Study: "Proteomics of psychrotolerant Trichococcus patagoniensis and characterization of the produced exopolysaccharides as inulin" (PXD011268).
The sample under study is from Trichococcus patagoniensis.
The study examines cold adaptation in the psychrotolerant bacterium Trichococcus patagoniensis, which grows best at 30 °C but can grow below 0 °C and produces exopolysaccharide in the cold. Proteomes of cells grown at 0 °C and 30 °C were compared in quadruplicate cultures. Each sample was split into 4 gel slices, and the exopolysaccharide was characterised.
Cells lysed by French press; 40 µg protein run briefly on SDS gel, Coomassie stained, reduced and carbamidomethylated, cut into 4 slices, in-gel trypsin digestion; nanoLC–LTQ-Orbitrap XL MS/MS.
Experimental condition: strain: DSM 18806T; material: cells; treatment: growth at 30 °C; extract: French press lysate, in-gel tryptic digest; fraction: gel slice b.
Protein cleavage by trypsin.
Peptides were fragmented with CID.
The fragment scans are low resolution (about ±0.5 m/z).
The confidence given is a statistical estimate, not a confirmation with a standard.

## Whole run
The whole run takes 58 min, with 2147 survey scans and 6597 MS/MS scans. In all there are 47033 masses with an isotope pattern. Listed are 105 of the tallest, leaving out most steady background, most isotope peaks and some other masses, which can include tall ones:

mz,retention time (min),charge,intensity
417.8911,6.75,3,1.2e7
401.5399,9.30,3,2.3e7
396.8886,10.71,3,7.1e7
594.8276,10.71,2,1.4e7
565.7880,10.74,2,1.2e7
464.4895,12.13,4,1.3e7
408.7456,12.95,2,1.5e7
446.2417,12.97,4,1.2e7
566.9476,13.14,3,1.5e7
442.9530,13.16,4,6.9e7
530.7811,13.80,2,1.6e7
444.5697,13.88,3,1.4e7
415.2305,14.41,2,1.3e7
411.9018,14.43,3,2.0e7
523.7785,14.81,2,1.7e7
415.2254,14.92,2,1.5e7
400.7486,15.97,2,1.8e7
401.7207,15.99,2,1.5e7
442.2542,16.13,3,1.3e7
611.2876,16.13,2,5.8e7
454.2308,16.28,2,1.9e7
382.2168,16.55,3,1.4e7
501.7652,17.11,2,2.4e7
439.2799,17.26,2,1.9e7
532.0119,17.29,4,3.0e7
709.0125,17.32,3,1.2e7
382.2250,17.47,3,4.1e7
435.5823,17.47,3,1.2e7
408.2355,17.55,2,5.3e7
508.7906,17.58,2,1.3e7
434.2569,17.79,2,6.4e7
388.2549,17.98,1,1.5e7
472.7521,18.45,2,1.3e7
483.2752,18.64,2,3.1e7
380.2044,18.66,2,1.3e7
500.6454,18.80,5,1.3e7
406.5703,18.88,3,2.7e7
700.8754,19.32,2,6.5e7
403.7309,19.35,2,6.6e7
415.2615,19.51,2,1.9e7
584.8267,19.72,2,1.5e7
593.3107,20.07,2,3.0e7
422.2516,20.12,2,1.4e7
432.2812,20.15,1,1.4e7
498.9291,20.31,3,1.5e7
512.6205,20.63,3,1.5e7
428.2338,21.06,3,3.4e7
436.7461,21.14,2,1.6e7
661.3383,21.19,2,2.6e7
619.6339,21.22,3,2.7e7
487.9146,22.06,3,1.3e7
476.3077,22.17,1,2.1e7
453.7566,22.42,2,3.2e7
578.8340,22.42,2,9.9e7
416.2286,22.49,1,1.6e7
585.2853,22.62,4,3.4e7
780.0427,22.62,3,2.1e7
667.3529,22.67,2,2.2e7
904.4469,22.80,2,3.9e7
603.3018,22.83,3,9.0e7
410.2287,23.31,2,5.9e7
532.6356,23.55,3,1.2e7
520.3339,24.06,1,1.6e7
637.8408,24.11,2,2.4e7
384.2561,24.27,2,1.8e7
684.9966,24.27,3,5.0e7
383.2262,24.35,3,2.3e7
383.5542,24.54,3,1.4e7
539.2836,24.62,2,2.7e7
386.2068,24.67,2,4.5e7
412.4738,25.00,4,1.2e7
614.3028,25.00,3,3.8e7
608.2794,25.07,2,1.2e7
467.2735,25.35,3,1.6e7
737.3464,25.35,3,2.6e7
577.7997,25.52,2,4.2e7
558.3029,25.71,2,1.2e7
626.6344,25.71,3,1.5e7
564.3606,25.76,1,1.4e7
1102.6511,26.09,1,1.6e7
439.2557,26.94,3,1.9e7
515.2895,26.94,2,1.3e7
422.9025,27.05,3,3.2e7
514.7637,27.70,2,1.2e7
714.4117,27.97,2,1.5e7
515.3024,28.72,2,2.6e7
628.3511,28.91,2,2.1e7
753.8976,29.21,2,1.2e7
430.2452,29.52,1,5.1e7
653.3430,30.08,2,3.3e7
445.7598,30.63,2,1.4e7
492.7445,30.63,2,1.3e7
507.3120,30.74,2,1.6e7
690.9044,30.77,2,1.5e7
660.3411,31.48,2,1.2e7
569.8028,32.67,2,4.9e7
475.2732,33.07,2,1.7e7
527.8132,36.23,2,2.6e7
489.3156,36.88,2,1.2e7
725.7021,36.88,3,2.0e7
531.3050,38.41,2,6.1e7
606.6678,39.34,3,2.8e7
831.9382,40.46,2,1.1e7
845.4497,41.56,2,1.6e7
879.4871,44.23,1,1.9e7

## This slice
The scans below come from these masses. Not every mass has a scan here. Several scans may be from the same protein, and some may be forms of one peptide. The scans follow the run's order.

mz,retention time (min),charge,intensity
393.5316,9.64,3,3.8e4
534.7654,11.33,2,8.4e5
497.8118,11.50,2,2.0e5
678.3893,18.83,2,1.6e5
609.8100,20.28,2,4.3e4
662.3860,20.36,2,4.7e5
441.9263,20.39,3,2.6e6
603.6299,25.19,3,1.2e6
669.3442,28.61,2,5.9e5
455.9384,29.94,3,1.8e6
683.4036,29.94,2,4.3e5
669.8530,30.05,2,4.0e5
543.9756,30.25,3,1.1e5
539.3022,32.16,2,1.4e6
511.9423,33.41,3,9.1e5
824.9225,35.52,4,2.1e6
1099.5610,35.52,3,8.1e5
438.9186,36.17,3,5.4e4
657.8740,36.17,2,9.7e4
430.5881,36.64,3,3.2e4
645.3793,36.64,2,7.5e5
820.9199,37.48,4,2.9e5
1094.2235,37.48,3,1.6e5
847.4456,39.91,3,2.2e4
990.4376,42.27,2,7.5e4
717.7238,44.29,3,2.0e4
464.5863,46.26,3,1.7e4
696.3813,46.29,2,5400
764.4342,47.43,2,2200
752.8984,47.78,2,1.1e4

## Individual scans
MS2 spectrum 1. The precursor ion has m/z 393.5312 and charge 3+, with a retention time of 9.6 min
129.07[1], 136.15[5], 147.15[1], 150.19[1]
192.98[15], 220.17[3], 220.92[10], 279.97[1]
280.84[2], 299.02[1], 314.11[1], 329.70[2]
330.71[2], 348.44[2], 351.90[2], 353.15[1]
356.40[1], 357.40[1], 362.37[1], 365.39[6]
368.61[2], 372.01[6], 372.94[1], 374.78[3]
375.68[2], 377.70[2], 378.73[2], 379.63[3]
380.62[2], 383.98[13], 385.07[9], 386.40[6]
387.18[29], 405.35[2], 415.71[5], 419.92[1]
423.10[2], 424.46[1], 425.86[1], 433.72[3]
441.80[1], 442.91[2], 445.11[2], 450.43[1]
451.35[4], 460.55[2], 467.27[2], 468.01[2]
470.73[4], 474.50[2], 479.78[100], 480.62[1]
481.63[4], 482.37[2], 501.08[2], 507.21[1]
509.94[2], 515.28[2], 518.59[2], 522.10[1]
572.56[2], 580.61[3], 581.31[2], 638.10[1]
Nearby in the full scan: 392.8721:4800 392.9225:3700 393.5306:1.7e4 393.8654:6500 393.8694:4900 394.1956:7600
Fragment annotation: none made
What it could be: no reliable match

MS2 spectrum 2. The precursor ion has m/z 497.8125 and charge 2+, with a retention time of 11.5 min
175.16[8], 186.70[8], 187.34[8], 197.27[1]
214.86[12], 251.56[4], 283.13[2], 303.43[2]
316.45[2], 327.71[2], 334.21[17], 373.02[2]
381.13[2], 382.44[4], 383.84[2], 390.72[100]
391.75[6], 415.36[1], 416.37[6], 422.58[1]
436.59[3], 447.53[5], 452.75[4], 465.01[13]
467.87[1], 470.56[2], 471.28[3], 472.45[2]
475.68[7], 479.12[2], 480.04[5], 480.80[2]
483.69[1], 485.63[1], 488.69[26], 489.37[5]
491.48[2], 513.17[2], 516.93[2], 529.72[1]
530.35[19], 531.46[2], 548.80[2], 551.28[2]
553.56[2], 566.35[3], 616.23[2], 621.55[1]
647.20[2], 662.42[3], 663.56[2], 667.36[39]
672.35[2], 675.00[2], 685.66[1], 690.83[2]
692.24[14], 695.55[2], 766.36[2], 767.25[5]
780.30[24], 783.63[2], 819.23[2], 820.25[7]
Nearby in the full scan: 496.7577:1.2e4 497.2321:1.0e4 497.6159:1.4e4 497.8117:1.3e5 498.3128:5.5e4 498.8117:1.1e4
Fragment annotation:
y1	175.16
b2	214.86
y5++	334.21
y6++	390.72
b4	465.01
prec-H2O++	488.69
y4	530.35
y4 iso1	531.46
y5	667.36
b6	692.24
y6	780.30
b7	820.25
What it could be:
  TIIHNIKR (prob. 99%)
Protein: Cell division protein FtsA (ftsA, A0A2T5IR26)

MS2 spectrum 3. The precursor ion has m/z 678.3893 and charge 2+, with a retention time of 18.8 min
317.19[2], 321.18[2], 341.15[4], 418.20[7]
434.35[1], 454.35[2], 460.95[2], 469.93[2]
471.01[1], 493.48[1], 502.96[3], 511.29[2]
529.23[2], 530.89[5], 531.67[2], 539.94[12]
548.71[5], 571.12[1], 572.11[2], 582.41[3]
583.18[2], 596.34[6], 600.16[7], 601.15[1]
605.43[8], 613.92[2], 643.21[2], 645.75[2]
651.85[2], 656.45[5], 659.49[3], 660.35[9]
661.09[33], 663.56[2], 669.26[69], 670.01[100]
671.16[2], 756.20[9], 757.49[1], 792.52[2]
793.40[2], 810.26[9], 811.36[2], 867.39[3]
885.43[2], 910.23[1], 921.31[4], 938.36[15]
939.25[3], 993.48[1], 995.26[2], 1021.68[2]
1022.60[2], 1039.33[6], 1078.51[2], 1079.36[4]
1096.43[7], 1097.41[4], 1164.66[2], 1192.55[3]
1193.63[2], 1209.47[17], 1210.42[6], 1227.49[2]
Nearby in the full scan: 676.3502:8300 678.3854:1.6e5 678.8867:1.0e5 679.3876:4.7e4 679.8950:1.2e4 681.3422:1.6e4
Fragment annotation:
y4	418.20
y5-NH3	529.23
b10-H2O++	539.94
b5	600.16
b5 iso1	601.15
b11++ or y11-H2O++	605.43
prec-H2O++	669.26
y7	756.20
b7-NH3	793.40
b7	810.26
b7 iso1	811.36
y8-H2O	867.39
b8-NH3	921.31
b8	938.36
b8 iso1	939.25
b9	1039.33
b10-NH3	1079.36
b10	1096.43
b10 iso1	1097.41
b11-NH3	1192.55
b11-NH3 iso1	1193.63
b11	1209.47
b11 iso1	1210.42
y11	1227.49
What it could be:
  QSVREPLQTGLK (prob. 99%)
Protein: ATP synthase subunit alpha (atpA, A0A2T5IN56)

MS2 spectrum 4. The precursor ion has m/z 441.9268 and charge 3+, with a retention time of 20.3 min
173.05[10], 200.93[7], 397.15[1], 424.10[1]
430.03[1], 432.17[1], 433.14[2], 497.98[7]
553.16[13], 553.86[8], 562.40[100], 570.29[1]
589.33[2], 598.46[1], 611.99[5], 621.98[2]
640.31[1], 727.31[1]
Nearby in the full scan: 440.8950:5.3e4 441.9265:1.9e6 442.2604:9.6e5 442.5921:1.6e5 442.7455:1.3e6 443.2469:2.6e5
Fragment annotation:
a2	173.05
b2	200.93
y8++	497.98
y9-H2O++	553.16
y9++	562.40
y10++	611.99
y5	640.31
What it could be:
  TVEILKQDLHK (prob. 99%)
Protein: ATP synthase subunit alpha (atpA, A0A2T5IN56)

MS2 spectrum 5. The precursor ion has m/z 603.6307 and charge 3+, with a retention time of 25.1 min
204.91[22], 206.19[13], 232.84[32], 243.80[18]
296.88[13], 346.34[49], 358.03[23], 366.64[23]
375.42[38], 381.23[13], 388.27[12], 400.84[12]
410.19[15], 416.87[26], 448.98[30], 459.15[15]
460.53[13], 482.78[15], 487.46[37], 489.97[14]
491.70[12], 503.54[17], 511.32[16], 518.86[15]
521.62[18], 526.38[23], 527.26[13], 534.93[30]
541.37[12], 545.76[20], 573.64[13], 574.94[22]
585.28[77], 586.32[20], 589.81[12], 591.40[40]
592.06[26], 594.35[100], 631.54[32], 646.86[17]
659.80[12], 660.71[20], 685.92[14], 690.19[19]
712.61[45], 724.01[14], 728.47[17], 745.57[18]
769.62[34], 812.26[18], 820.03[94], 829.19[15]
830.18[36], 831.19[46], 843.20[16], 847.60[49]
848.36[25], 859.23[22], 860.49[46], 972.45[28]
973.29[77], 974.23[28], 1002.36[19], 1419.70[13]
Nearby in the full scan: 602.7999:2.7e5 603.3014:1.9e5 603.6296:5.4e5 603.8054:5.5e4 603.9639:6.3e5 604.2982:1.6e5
Fragment annotation: none made
What it could be: unassigned

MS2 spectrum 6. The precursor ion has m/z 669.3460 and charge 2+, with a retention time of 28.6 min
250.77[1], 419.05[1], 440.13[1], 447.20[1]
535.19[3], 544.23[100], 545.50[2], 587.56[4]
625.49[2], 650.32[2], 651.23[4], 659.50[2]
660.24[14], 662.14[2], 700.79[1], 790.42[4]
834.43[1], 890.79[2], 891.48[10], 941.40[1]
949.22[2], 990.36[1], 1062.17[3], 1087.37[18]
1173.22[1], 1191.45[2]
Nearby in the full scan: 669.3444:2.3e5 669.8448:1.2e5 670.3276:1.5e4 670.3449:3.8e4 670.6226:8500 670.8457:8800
Fragment annotation:
y9-H2O++	535.19
y9++	544.23
y10++	587.56
prec-H2O++	660.24
y6	790.42
y7	891.48
b8	949.22
b9	1062.17
y9	1087.37
b10	1191.45
What it could be:
  YSPVTQC[Carbamidomethyl]LLEK (prob. 99%)
Protein: Carbamoyl-phosphate synthase large subunit (C8U37_11389, A0A2T5IIM5)

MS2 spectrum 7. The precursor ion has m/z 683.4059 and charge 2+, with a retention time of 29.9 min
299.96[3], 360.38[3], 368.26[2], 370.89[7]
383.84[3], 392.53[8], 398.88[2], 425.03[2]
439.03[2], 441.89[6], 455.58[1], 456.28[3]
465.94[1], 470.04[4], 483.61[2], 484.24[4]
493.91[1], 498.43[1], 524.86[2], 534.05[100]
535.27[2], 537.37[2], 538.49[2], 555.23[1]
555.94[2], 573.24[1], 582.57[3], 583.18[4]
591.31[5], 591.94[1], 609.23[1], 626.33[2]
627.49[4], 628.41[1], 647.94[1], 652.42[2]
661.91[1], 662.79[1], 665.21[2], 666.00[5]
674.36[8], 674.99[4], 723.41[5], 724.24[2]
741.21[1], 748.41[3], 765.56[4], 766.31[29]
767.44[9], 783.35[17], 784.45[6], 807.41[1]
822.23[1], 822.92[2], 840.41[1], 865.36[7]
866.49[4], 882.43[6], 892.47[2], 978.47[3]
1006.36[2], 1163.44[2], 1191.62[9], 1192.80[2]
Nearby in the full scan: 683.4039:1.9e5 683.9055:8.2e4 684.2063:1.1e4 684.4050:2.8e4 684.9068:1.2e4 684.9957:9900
Fragment annotation:
b3	299.96
y8++	441.89
a5	456.28
b5	484.24
y10++	534.05
b6	583.18
y11++	591.31
prec-H2O++	674.36
y7-NH3	766.31
y7-NH3 iso1	767.44
y7	783.35
y7 iso1	784.45
y8-NH3	865.36
y8-NH3 iso1	866.49
y8	882.43
b10	1006.36
b12	1191.62
b12 iso1	1192.80
What it could be:
  ALDALVPIGRGQR (prob. 99%)
Protein: ATP synthase subunit alpha (atpA, A0A2T5IN56)

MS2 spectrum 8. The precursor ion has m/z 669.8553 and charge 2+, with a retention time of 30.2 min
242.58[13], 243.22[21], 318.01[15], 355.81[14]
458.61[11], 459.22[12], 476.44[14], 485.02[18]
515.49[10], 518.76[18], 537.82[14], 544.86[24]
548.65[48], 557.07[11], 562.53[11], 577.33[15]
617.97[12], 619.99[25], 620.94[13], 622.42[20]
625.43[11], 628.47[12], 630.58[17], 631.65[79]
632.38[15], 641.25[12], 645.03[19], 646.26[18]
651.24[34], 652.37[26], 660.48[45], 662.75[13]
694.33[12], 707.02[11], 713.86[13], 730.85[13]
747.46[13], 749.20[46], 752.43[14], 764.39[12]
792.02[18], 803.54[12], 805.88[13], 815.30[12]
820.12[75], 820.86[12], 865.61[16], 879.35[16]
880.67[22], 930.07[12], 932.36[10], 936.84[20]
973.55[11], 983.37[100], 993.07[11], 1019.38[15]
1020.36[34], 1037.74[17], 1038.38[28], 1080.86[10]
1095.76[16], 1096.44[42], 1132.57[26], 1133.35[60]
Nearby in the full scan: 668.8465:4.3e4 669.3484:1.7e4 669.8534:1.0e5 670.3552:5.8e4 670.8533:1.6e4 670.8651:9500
Fragment annotation:
y10++	548.65
prec-H2O++	660.48
y7	749.20
y8	820.12
y9	983.37
b9-H2O	1020.36
b9	1038.38
y10	1096.44
What it could be:
  LELYASM[Oxidation]ITGPK (prob. 99%)
Protein: Cell division protein FtsA (ftsA, A0A2T5IR26)

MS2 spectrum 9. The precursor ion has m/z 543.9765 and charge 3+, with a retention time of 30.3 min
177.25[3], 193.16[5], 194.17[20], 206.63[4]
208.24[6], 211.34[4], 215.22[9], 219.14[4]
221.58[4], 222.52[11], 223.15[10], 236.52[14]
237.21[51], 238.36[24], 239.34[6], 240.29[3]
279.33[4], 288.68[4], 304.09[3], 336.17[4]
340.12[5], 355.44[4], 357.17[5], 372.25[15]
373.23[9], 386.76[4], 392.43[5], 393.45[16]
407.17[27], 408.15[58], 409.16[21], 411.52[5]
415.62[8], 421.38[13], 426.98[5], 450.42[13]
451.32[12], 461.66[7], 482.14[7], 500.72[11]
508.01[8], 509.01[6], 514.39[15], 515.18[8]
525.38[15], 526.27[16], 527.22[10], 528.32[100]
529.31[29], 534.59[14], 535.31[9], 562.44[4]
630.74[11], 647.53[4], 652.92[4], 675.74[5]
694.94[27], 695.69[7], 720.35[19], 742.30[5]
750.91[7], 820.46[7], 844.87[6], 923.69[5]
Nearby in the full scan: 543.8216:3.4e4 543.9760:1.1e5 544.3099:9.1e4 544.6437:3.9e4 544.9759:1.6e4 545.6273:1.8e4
Fragment annotation: none made
What it could be: unassigned

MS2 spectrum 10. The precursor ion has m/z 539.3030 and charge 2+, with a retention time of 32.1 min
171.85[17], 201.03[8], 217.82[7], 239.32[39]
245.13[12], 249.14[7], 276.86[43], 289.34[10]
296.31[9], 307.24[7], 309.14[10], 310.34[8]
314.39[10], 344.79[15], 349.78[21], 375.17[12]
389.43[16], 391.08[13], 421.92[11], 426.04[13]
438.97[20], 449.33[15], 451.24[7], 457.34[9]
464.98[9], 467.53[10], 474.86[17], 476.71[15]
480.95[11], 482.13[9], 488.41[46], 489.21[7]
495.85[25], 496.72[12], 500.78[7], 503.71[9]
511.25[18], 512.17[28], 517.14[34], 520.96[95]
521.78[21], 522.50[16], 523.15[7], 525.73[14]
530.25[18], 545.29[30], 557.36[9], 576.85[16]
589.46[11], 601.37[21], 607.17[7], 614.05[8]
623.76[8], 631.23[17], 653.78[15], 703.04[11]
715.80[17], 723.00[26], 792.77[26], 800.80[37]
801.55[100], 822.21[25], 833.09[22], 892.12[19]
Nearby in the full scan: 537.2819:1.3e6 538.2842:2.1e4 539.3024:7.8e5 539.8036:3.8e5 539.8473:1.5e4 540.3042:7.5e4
Fragment annotation:
a2	249.14
y3	375.17
y4	488.41
y4 iso1	489.21
prec-H2O++	530.25
y5	601.37
y7	801.55
What it could be:
  YLAEIIEAR (prob. 95%)
Protein: Cell division protein FtsA (ftsA, A0A2T5IR26)

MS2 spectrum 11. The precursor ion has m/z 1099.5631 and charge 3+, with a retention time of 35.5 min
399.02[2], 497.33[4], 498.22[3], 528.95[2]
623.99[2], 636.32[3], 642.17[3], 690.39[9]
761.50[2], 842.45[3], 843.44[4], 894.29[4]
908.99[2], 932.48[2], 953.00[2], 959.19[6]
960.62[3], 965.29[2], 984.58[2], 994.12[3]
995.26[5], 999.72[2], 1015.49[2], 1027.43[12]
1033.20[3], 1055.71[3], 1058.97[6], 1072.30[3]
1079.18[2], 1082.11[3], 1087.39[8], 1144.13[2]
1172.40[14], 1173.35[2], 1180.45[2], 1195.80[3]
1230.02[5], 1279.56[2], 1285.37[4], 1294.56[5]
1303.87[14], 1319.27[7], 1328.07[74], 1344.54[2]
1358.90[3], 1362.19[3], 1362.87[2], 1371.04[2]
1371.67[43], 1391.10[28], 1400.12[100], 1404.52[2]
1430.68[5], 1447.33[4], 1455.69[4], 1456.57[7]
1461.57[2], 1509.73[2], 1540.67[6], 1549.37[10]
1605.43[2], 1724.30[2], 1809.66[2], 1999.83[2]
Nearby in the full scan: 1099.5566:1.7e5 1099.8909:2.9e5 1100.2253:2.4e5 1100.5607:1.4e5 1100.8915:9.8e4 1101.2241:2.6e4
Fragment annotation:
y12++	636.32
b7	642.17
y6	690.39
y7	761.50
y17++	894.29
y18++	959.19
y30+++	995.26
y20++	1058.97
y21++	1087.39
y23++	1172.40
b13	1180.45
y24++	1230.02
b27++	1303.87
y26-H2O++	1319.27
y26++	1328.07
y27++	1371.67
y28-H2O++	1391.10
y28++	1400.12
b30++	1430.68
b16	1509.73
y31++	1549.37
What it could be:
  VVDALGSPVDGLGSIETTGTRPVENAAPGVM[Oxidation]DR (prob. 99%)
Protein: ATP synthase subunit alpha (atpA, A0A2T5IN56)

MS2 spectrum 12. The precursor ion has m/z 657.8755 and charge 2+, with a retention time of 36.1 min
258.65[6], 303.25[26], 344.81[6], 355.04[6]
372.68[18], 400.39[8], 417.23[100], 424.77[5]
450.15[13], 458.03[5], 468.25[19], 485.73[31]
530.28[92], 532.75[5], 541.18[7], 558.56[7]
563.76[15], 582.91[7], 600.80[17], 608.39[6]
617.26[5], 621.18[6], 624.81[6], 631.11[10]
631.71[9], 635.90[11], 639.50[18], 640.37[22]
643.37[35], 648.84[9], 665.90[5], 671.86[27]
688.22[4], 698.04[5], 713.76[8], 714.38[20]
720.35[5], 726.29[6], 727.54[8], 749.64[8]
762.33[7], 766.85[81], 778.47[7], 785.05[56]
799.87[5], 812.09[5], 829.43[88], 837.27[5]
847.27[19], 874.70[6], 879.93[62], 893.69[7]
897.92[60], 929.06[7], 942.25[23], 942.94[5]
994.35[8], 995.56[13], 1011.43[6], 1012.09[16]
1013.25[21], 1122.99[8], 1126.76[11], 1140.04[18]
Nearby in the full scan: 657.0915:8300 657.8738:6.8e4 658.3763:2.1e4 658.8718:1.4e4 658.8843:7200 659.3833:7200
Fragment annotation:
y2	303.25
b4-H2O	355.04
y3	417.23
b5-H2O	468.25
y4	530.28
y10++	563.76
y5	643.37
prec-H2O++	648.84
y6	714.38
y7	829.43
y8	942.25
b10-NH3 or y9-H2O	995.56
y10	1126.76
What it could be:
  TSIAIDAIINQR (prob. 99%)
Protein: ATP synthase subunit alpha (atpA, A0A2T5IN56)

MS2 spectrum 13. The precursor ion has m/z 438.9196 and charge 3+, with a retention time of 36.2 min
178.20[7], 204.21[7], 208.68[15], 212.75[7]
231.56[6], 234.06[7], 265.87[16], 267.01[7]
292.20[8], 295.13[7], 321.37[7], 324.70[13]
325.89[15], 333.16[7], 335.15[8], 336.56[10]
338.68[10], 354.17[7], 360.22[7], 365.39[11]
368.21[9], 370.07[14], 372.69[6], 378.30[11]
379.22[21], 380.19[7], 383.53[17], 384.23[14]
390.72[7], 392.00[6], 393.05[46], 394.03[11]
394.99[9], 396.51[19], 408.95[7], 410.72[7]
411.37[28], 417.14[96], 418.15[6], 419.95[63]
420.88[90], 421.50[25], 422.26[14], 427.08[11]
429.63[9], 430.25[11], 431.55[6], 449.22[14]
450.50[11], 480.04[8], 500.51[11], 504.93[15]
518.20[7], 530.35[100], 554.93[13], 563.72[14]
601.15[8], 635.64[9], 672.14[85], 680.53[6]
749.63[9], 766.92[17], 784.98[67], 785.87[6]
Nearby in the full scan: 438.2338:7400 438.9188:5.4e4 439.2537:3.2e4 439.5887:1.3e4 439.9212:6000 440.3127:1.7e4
Same neutral mass as scan 12, in a different charge state and at about the same time. Recurring here: scan 12's y3, y4 and y10++.
Fragment annotation:
b7++	336.56
b8-H2O++	384.23
b8++	393.05
y3	417.14
y3 iso1	418.15
y4	530.35
y10++	563.72
b6	601.15
b7	672.14
What it could be:
  TSIAIDAIINQR (prob. 90%)
Protein: ATP synthase subunit alpha (atpA, A0A2T5IN56)

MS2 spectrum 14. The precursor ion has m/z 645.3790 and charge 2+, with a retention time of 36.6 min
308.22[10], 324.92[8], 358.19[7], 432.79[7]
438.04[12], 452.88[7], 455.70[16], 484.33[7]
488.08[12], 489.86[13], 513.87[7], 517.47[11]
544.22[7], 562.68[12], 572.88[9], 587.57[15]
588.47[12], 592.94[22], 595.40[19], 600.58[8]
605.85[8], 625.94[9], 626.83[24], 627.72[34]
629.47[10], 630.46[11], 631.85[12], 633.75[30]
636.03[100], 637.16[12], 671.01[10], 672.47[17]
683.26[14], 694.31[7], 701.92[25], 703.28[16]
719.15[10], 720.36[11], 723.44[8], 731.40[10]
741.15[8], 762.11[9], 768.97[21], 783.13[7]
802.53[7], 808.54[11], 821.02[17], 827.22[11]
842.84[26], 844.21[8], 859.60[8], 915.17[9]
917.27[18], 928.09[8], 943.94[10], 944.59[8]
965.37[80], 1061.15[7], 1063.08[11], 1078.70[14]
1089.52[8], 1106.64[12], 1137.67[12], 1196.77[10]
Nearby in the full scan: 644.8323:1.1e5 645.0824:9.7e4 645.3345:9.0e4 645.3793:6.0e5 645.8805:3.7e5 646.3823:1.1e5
Fragment annotation:
b3	324.92
b4	488.08
y6	630.46
prec-H2O++	636.03
y7	731.40
y8	802.53
b9	917.27
y9	965.37
y10	1078.70
What it could be:
  NPIYATSIGLIK (prob. 90%)
Protein: Cell division protein FtsA (ftsA, A0A2T5IR26)

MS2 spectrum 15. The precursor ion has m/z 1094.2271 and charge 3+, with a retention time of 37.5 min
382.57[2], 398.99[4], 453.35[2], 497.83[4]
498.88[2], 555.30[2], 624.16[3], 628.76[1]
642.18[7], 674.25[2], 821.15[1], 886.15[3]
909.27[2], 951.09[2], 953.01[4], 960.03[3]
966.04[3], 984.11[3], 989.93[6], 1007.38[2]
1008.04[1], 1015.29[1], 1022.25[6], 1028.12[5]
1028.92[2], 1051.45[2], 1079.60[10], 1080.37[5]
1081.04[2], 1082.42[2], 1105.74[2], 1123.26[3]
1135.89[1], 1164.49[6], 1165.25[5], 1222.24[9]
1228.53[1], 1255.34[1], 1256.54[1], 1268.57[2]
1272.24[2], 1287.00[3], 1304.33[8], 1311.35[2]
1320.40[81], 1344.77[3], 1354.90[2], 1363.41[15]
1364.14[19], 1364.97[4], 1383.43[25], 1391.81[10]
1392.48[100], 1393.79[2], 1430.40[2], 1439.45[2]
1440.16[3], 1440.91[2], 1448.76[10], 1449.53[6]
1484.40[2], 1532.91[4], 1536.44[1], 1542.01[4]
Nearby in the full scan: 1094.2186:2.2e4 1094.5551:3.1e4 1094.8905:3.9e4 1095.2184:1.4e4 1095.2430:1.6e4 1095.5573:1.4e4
Compared with scan 11, the neutral mass is about 16.01 Da lighter. Shared peaks include scan 11's b7. Moved by the same mass, divided by the ion's charge: scan 11's y17++ to 886.15, y21++ to 1079.60, y23++ to 1164.49, y24++ to 1222.24, y26++ to 1320.40.
Fragment annotation:
b5	497.83
b5 iso1	498.88
b7	642.18
y17++	886.15
b10	953.01
y29+++	966.04
y21++	1079.60
b12	1123.26
y23++	1164.49
y24++	1222.24
y26++	1320.40
y27++	1363.41
y28-NH3++ or y28-H2O++	1383.43
y28++	1392.48
y29-H2O++	1439.45
y29++	1448.76
What it could be:
  VVDALGSPVDGLGSIETTGTRPVENAAPGVMDR (prob. 99%)
Protein: ATP synthase subunit alpha (atpA, A0A2T5IN56)

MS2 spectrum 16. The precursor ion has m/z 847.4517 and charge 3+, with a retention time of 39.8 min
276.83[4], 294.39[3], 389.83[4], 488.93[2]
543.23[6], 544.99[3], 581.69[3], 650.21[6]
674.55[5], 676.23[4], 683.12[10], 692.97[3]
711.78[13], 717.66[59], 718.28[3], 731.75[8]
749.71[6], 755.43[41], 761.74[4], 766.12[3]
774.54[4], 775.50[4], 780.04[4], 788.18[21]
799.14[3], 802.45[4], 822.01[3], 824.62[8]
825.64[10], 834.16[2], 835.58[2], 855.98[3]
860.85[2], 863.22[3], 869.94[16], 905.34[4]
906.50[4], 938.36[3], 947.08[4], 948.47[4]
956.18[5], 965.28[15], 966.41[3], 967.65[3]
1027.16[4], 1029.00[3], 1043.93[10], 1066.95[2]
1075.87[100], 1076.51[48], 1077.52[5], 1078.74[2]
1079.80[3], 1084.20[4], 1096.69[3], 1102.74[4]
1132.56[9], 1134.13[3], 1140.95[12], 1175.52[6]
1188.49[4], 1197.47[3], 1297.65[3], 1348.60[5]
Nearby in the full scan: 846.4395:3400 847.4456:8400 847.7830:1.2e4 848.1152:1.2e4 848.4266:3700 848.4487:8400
Fragment annotation:
y5	543.23
b11++	683.12
y19-H2O+++	711.78
y19+++	717.66
b12++	731.75
y20+++	755.43
y8	802.45
y15++	825.64
b14++	869.94
b15++	905.34
y9	965.28
y9 iso1	966.41
y19++	1075.87
y20++	1132.56
b20++	1140.95
y11	1175.52
b21++	1197.47
What it could be:
  LYIPEQM[Oxidation]GM[Oxidation]RNPIYATSIGLIK (prob. 99%)
Protein: Cell division protein FtsA (ftsA, A0A2T5IR26)

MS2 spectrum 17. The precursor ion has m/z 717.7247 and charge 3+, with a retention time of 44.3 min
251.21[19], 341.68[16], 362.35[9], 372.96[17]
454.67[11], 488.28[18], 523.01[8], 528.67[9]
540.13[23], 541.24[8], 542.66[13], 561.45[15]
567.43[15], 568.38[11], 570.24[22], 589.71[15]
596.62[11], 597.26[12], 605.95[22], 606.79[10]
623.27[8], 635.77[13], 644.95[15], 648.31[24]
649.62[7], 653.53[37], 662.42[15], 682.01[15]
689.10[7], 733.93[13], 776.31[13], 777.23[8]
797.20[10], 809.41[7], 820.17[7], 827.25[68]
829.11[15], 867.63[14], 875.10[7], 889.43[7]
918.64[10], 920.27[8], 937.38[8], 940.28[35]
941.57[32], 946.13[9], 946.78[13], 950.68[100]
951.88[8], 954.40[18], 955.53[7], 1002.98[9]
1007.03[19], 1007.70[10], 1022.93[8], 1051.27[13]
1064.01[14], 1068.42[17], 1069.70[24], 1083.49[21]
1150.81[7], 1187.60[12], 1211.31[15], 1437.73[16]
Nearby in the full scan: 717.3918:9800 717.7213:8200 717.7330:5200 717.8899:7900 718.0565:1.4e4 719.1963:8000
Fragment annotation:
y3	372.96
y4	488.28
y10-H2O++	589.71
b10-H2O++	596.62
b10++	605.95
b5	623.27
b11-H2O++ or b11-NH3++	653.53
b11++	662.42
y7-H2O	809.41
y7	827.25
b15++	889.43
y8	940.28
y16-H2O++	941.57
b16++	946.13
y16++	950.68
b8	954.40
b8 iso1	955.53
b17++	1002.98
y17++	1007.03
y9	1068.42
What it could be:
  HLEDKSIMQQIIPEDLLK isolated at M+1 (prob. 70%)
  HLEDKSIMQ[Deamidated]QIIPEDLLK (prob. 15%)
The extra dalton could be deamidation or an isotope peak.
Protein: ATP-dependent Clp protease ATP-binding subunit ClpX (clpX, A0A2T5ILN0)

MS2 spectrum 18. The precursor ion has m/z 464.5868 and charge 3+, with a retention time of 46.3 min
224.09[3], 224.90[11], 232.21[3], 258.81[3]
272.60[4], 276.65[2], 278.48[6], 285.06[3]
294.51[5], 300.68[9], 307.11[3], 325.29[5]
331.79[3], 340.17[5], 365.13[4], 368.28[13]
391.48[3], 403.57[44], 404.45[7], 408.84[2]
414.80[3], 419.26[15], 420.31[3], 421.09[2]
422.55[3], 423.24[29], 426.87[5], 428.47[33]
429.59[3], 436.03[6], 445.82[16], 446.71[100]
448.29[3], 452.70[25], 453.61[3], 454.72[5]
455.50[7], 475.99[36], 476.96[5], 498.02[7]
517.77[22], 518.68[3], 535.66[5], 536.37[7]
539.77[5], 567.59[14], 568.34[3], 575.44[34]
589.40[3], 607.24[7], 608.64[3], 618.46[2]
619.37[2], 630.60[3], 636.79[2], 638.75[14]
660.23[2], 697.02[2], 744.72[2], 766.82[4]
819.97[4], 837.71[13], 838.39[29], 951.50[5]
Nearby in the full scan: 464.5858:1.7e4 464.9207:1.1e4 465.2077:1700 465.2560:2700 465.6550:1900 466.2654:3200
Fragment annotation:
y6++	368.28
y7++	403.57
y3	423.24
b8++	428.47
y9++	517.77
y4	536.37
y10++	575.44
y5	607.24
b8-H2O	838.39
What it could be:
  ELDDIAKALFEK (prob. 99%)
Protein: Methionine aminopeptidase (map, A0A2T5IC76)

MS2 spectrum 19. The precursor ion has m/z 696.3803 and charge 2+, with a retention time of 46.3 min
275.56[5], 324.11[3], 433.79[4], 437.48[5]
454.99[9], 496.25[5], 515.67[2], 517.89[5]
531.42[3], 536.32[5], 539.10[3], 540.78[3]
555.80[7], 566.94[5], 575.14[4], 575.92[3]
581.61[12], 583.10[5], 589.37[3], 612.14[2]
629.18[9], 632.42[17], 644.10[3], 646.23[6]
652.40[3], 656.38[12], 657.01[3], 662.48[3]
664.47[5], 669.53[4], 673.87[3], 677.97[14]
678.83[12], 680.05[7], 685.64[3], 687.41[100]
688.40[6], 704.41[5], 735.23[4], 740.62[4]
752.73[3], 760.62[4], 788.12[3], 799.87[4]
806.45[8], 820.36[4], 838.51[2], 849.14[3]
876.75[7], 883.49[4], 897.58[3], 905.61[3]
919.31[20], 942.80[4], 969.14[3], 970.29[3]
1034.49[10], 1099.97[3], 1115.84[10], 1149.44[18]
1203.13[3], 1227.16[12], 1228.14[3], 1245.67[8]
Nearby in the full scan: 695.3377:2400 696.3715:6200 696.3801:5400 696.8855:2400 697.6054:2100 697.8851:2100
Fragment annotation:
b4-H2O	454.99
y4	536.32
y5-H2O	589.37
a6	629.18
prec-H2O++	687.41
y7	806.45
b8-H2O	838.51
y8	919.31
y9	1034.49
y10	1149.44
What it could be:
  ELDDIAKALFEK (prob. 99%)
Protein: Methionine aminopeptidase (map, A0A2T5IC76)

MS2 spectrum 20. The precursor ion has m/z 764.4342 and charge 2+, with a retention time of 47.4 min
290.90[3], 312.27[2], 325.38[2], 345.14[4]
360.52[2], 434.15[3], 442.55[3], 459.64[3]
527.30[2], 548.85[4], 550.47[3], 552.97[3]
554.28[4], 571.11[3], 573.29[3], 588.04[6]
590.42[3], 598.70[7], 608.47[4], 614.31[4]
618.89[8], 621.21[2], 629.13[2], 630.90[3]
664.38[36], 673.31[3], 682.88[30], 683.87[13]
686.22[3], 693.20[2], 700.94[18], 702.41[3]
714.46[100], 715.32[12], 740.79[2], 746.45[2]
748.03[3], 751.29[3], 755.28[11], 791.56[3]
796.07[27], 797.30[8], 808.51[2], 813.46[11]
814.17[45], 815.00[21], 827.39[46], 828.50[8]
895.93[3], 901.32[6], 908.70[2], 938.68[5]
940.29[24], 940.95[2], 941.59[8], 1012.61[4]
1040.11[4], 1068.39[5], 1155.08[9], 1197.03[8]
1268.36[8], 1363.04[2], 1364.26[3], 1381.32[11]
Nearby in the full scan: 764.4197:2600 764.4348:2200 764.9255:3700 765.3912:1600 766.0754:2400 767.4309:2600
Fragment annotation:
b5-NH3	571.11
b5	588.04
y10++	598.70
y11++	664.38
b6	700.94
y6	714.46
y6 iso1	715.32
prec-H2O++	755.28
b7-H2O	796.07
b7	814.17
b7 iso1	815.00
y7	827.39
y7 iso1	828.50
y8	940.29
b9	1040.11
y9	1068.39
b10	1155.08
b11	1268.36
b12	1381.32
What it could be:
  SIMQQIIPEDLLK (prob. 99%)
Protein: ATP-dependent Clp protease ATP-binding subunit ClpX (clpX, A0A2T5ILN0)

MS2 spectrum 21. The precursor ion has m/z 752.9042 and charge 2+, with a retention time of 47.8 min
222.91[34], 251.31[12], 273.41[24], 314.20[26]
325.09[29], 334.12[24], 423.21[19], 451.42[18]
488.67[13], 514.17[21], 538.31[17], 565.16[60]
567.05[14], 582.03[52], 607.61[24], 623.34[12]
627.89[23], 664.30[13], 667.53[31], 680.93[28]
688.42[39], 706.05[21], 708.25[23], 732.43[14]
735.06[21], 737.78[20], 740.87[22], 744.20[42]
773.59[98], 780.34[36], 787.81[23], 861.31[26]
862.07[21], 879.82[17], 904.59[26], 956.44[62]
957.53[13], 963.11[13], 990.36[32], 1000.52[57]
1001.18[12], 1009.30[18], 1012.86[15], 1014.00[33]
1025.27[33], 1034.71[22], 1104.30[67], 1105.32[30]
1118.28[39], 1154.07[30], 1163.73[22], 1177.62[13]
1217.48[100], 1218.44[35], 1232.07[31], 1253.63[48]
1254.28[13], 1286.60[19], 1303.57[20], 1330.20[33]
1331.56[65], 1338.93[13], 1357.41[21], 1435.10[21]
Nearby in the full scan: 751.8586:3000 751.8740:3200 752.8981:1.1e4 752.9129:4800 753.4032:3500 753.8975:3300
Fragment annotation:
b4	325.09
y4	514.17
y6	732.43
prec-H2O++	744.20
y7	861.31
b10	1104.30
b10 iso1	1105.32
b11	1217.48
b11 iso1	1218.44
What it could be:
  [Gln->pyro-Glu]-QAAAYREMSLLLR (prob. 99%)
Protein: ATP synthase subunit alpha (atpA, A0A2T5IN56)

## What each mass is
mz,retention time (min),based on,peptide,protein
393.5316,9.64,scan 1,unknown,-
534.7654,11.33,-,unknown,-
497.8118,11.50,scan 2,TIIHNIKR,ftsA
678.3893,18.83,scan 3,QSVREPLQTGLK,atpA
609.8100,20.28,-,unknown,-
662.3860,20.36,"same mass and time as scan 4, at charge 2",TVEILKQDLHK,atpA
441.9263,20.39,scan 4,TVEILKQDLHK,atpA
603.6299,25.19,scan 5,unknown,-
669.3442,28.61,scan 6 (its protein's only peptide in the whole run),YSPVTQC[Carbamidomethyl]LLEK,Carbamoyl-phosphate synthase large subunit (A0A2T5IIM5) (rests on one peptide)
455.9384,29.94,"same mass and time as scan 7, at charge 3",ALDALVPIGRGQR,atpA
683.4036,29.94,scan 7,ALDALVPIGRGQR,atpA
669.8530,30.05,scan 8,LELYASM[Oxidation]ITGPK,ftsA
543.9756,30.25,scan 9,unknown,-
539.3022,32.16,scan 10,YLAEIIEAR,ftsA
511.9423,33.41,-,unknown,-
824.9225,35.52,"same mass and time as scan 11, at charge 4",VVDALGSPVDGLGSIETTGTRPVENAAPGVM[Oxidation]DR,atpA
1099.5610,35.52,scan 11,VVDALGSPVDGLGSIETTGTRPVENAAPGVM[Oxidation]DR,atpA
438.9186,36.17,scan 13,TSIAIDAIINQR,atpA
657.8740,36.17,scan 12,TSIAIDAIINQR,atpA
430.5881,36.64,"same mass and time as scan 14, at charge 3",NPIYATSIGLIK,ftsA
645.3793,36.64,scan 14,NPIYATSIGLIK,ftsA
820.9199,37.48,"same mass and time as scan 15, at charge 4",VVDALGSPVDGLGSIETTGTRPVENAAPGVMDR,atpA
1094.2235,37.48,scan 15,VVDALGSPVDGLGSIETTGTRPVENAAPGVMDR,atpA
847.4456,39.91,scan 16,LYIPEQM[Oxidation]GM[Oxidation]RNPIYATSIGLIK,ftsA
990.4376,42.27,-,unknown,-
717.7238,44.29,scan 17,HLEDKSIMQQIIPEDLLK isolated at M+1 (uncertain),clpX
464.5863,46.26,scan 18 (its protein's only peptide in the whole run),ELDDIAKALFEK,map (rests on one peptide)
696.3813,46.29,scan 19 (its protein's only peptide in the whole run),ELDDIAKALFEK,map (rests on one peptide)
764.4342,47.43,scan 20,SIMQQIIPEDLLK,clpX
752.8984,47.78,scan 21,[Gln->pyro-Glu]-QAAAYREMSLLLR,atpA

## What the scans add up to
- Scans 2, 8, 10, 14 and 16: 5 peptides of Cell division protein FtsA (ftsA, A0A2T5IR26). These scans cover residues 167-186, 305-313 and 363-384 of its 453 residues.
- Scans 3, 4, 7, 11, 12, 13, 15 and 21: 6 peptides of ATP synthase subunit alpha (atpA, A0A2T5IN56). These scans cover residues 107-164, 176-187, 266-278 and 416-426 of its 503 residues.
- Scans 17 and 20: 2 peptides of ATP-dependent Clp protease ATP-binding subunit ClpX (clpX, A0A2T5ILN0). These scans cover residues 275-292 of its 415 residues.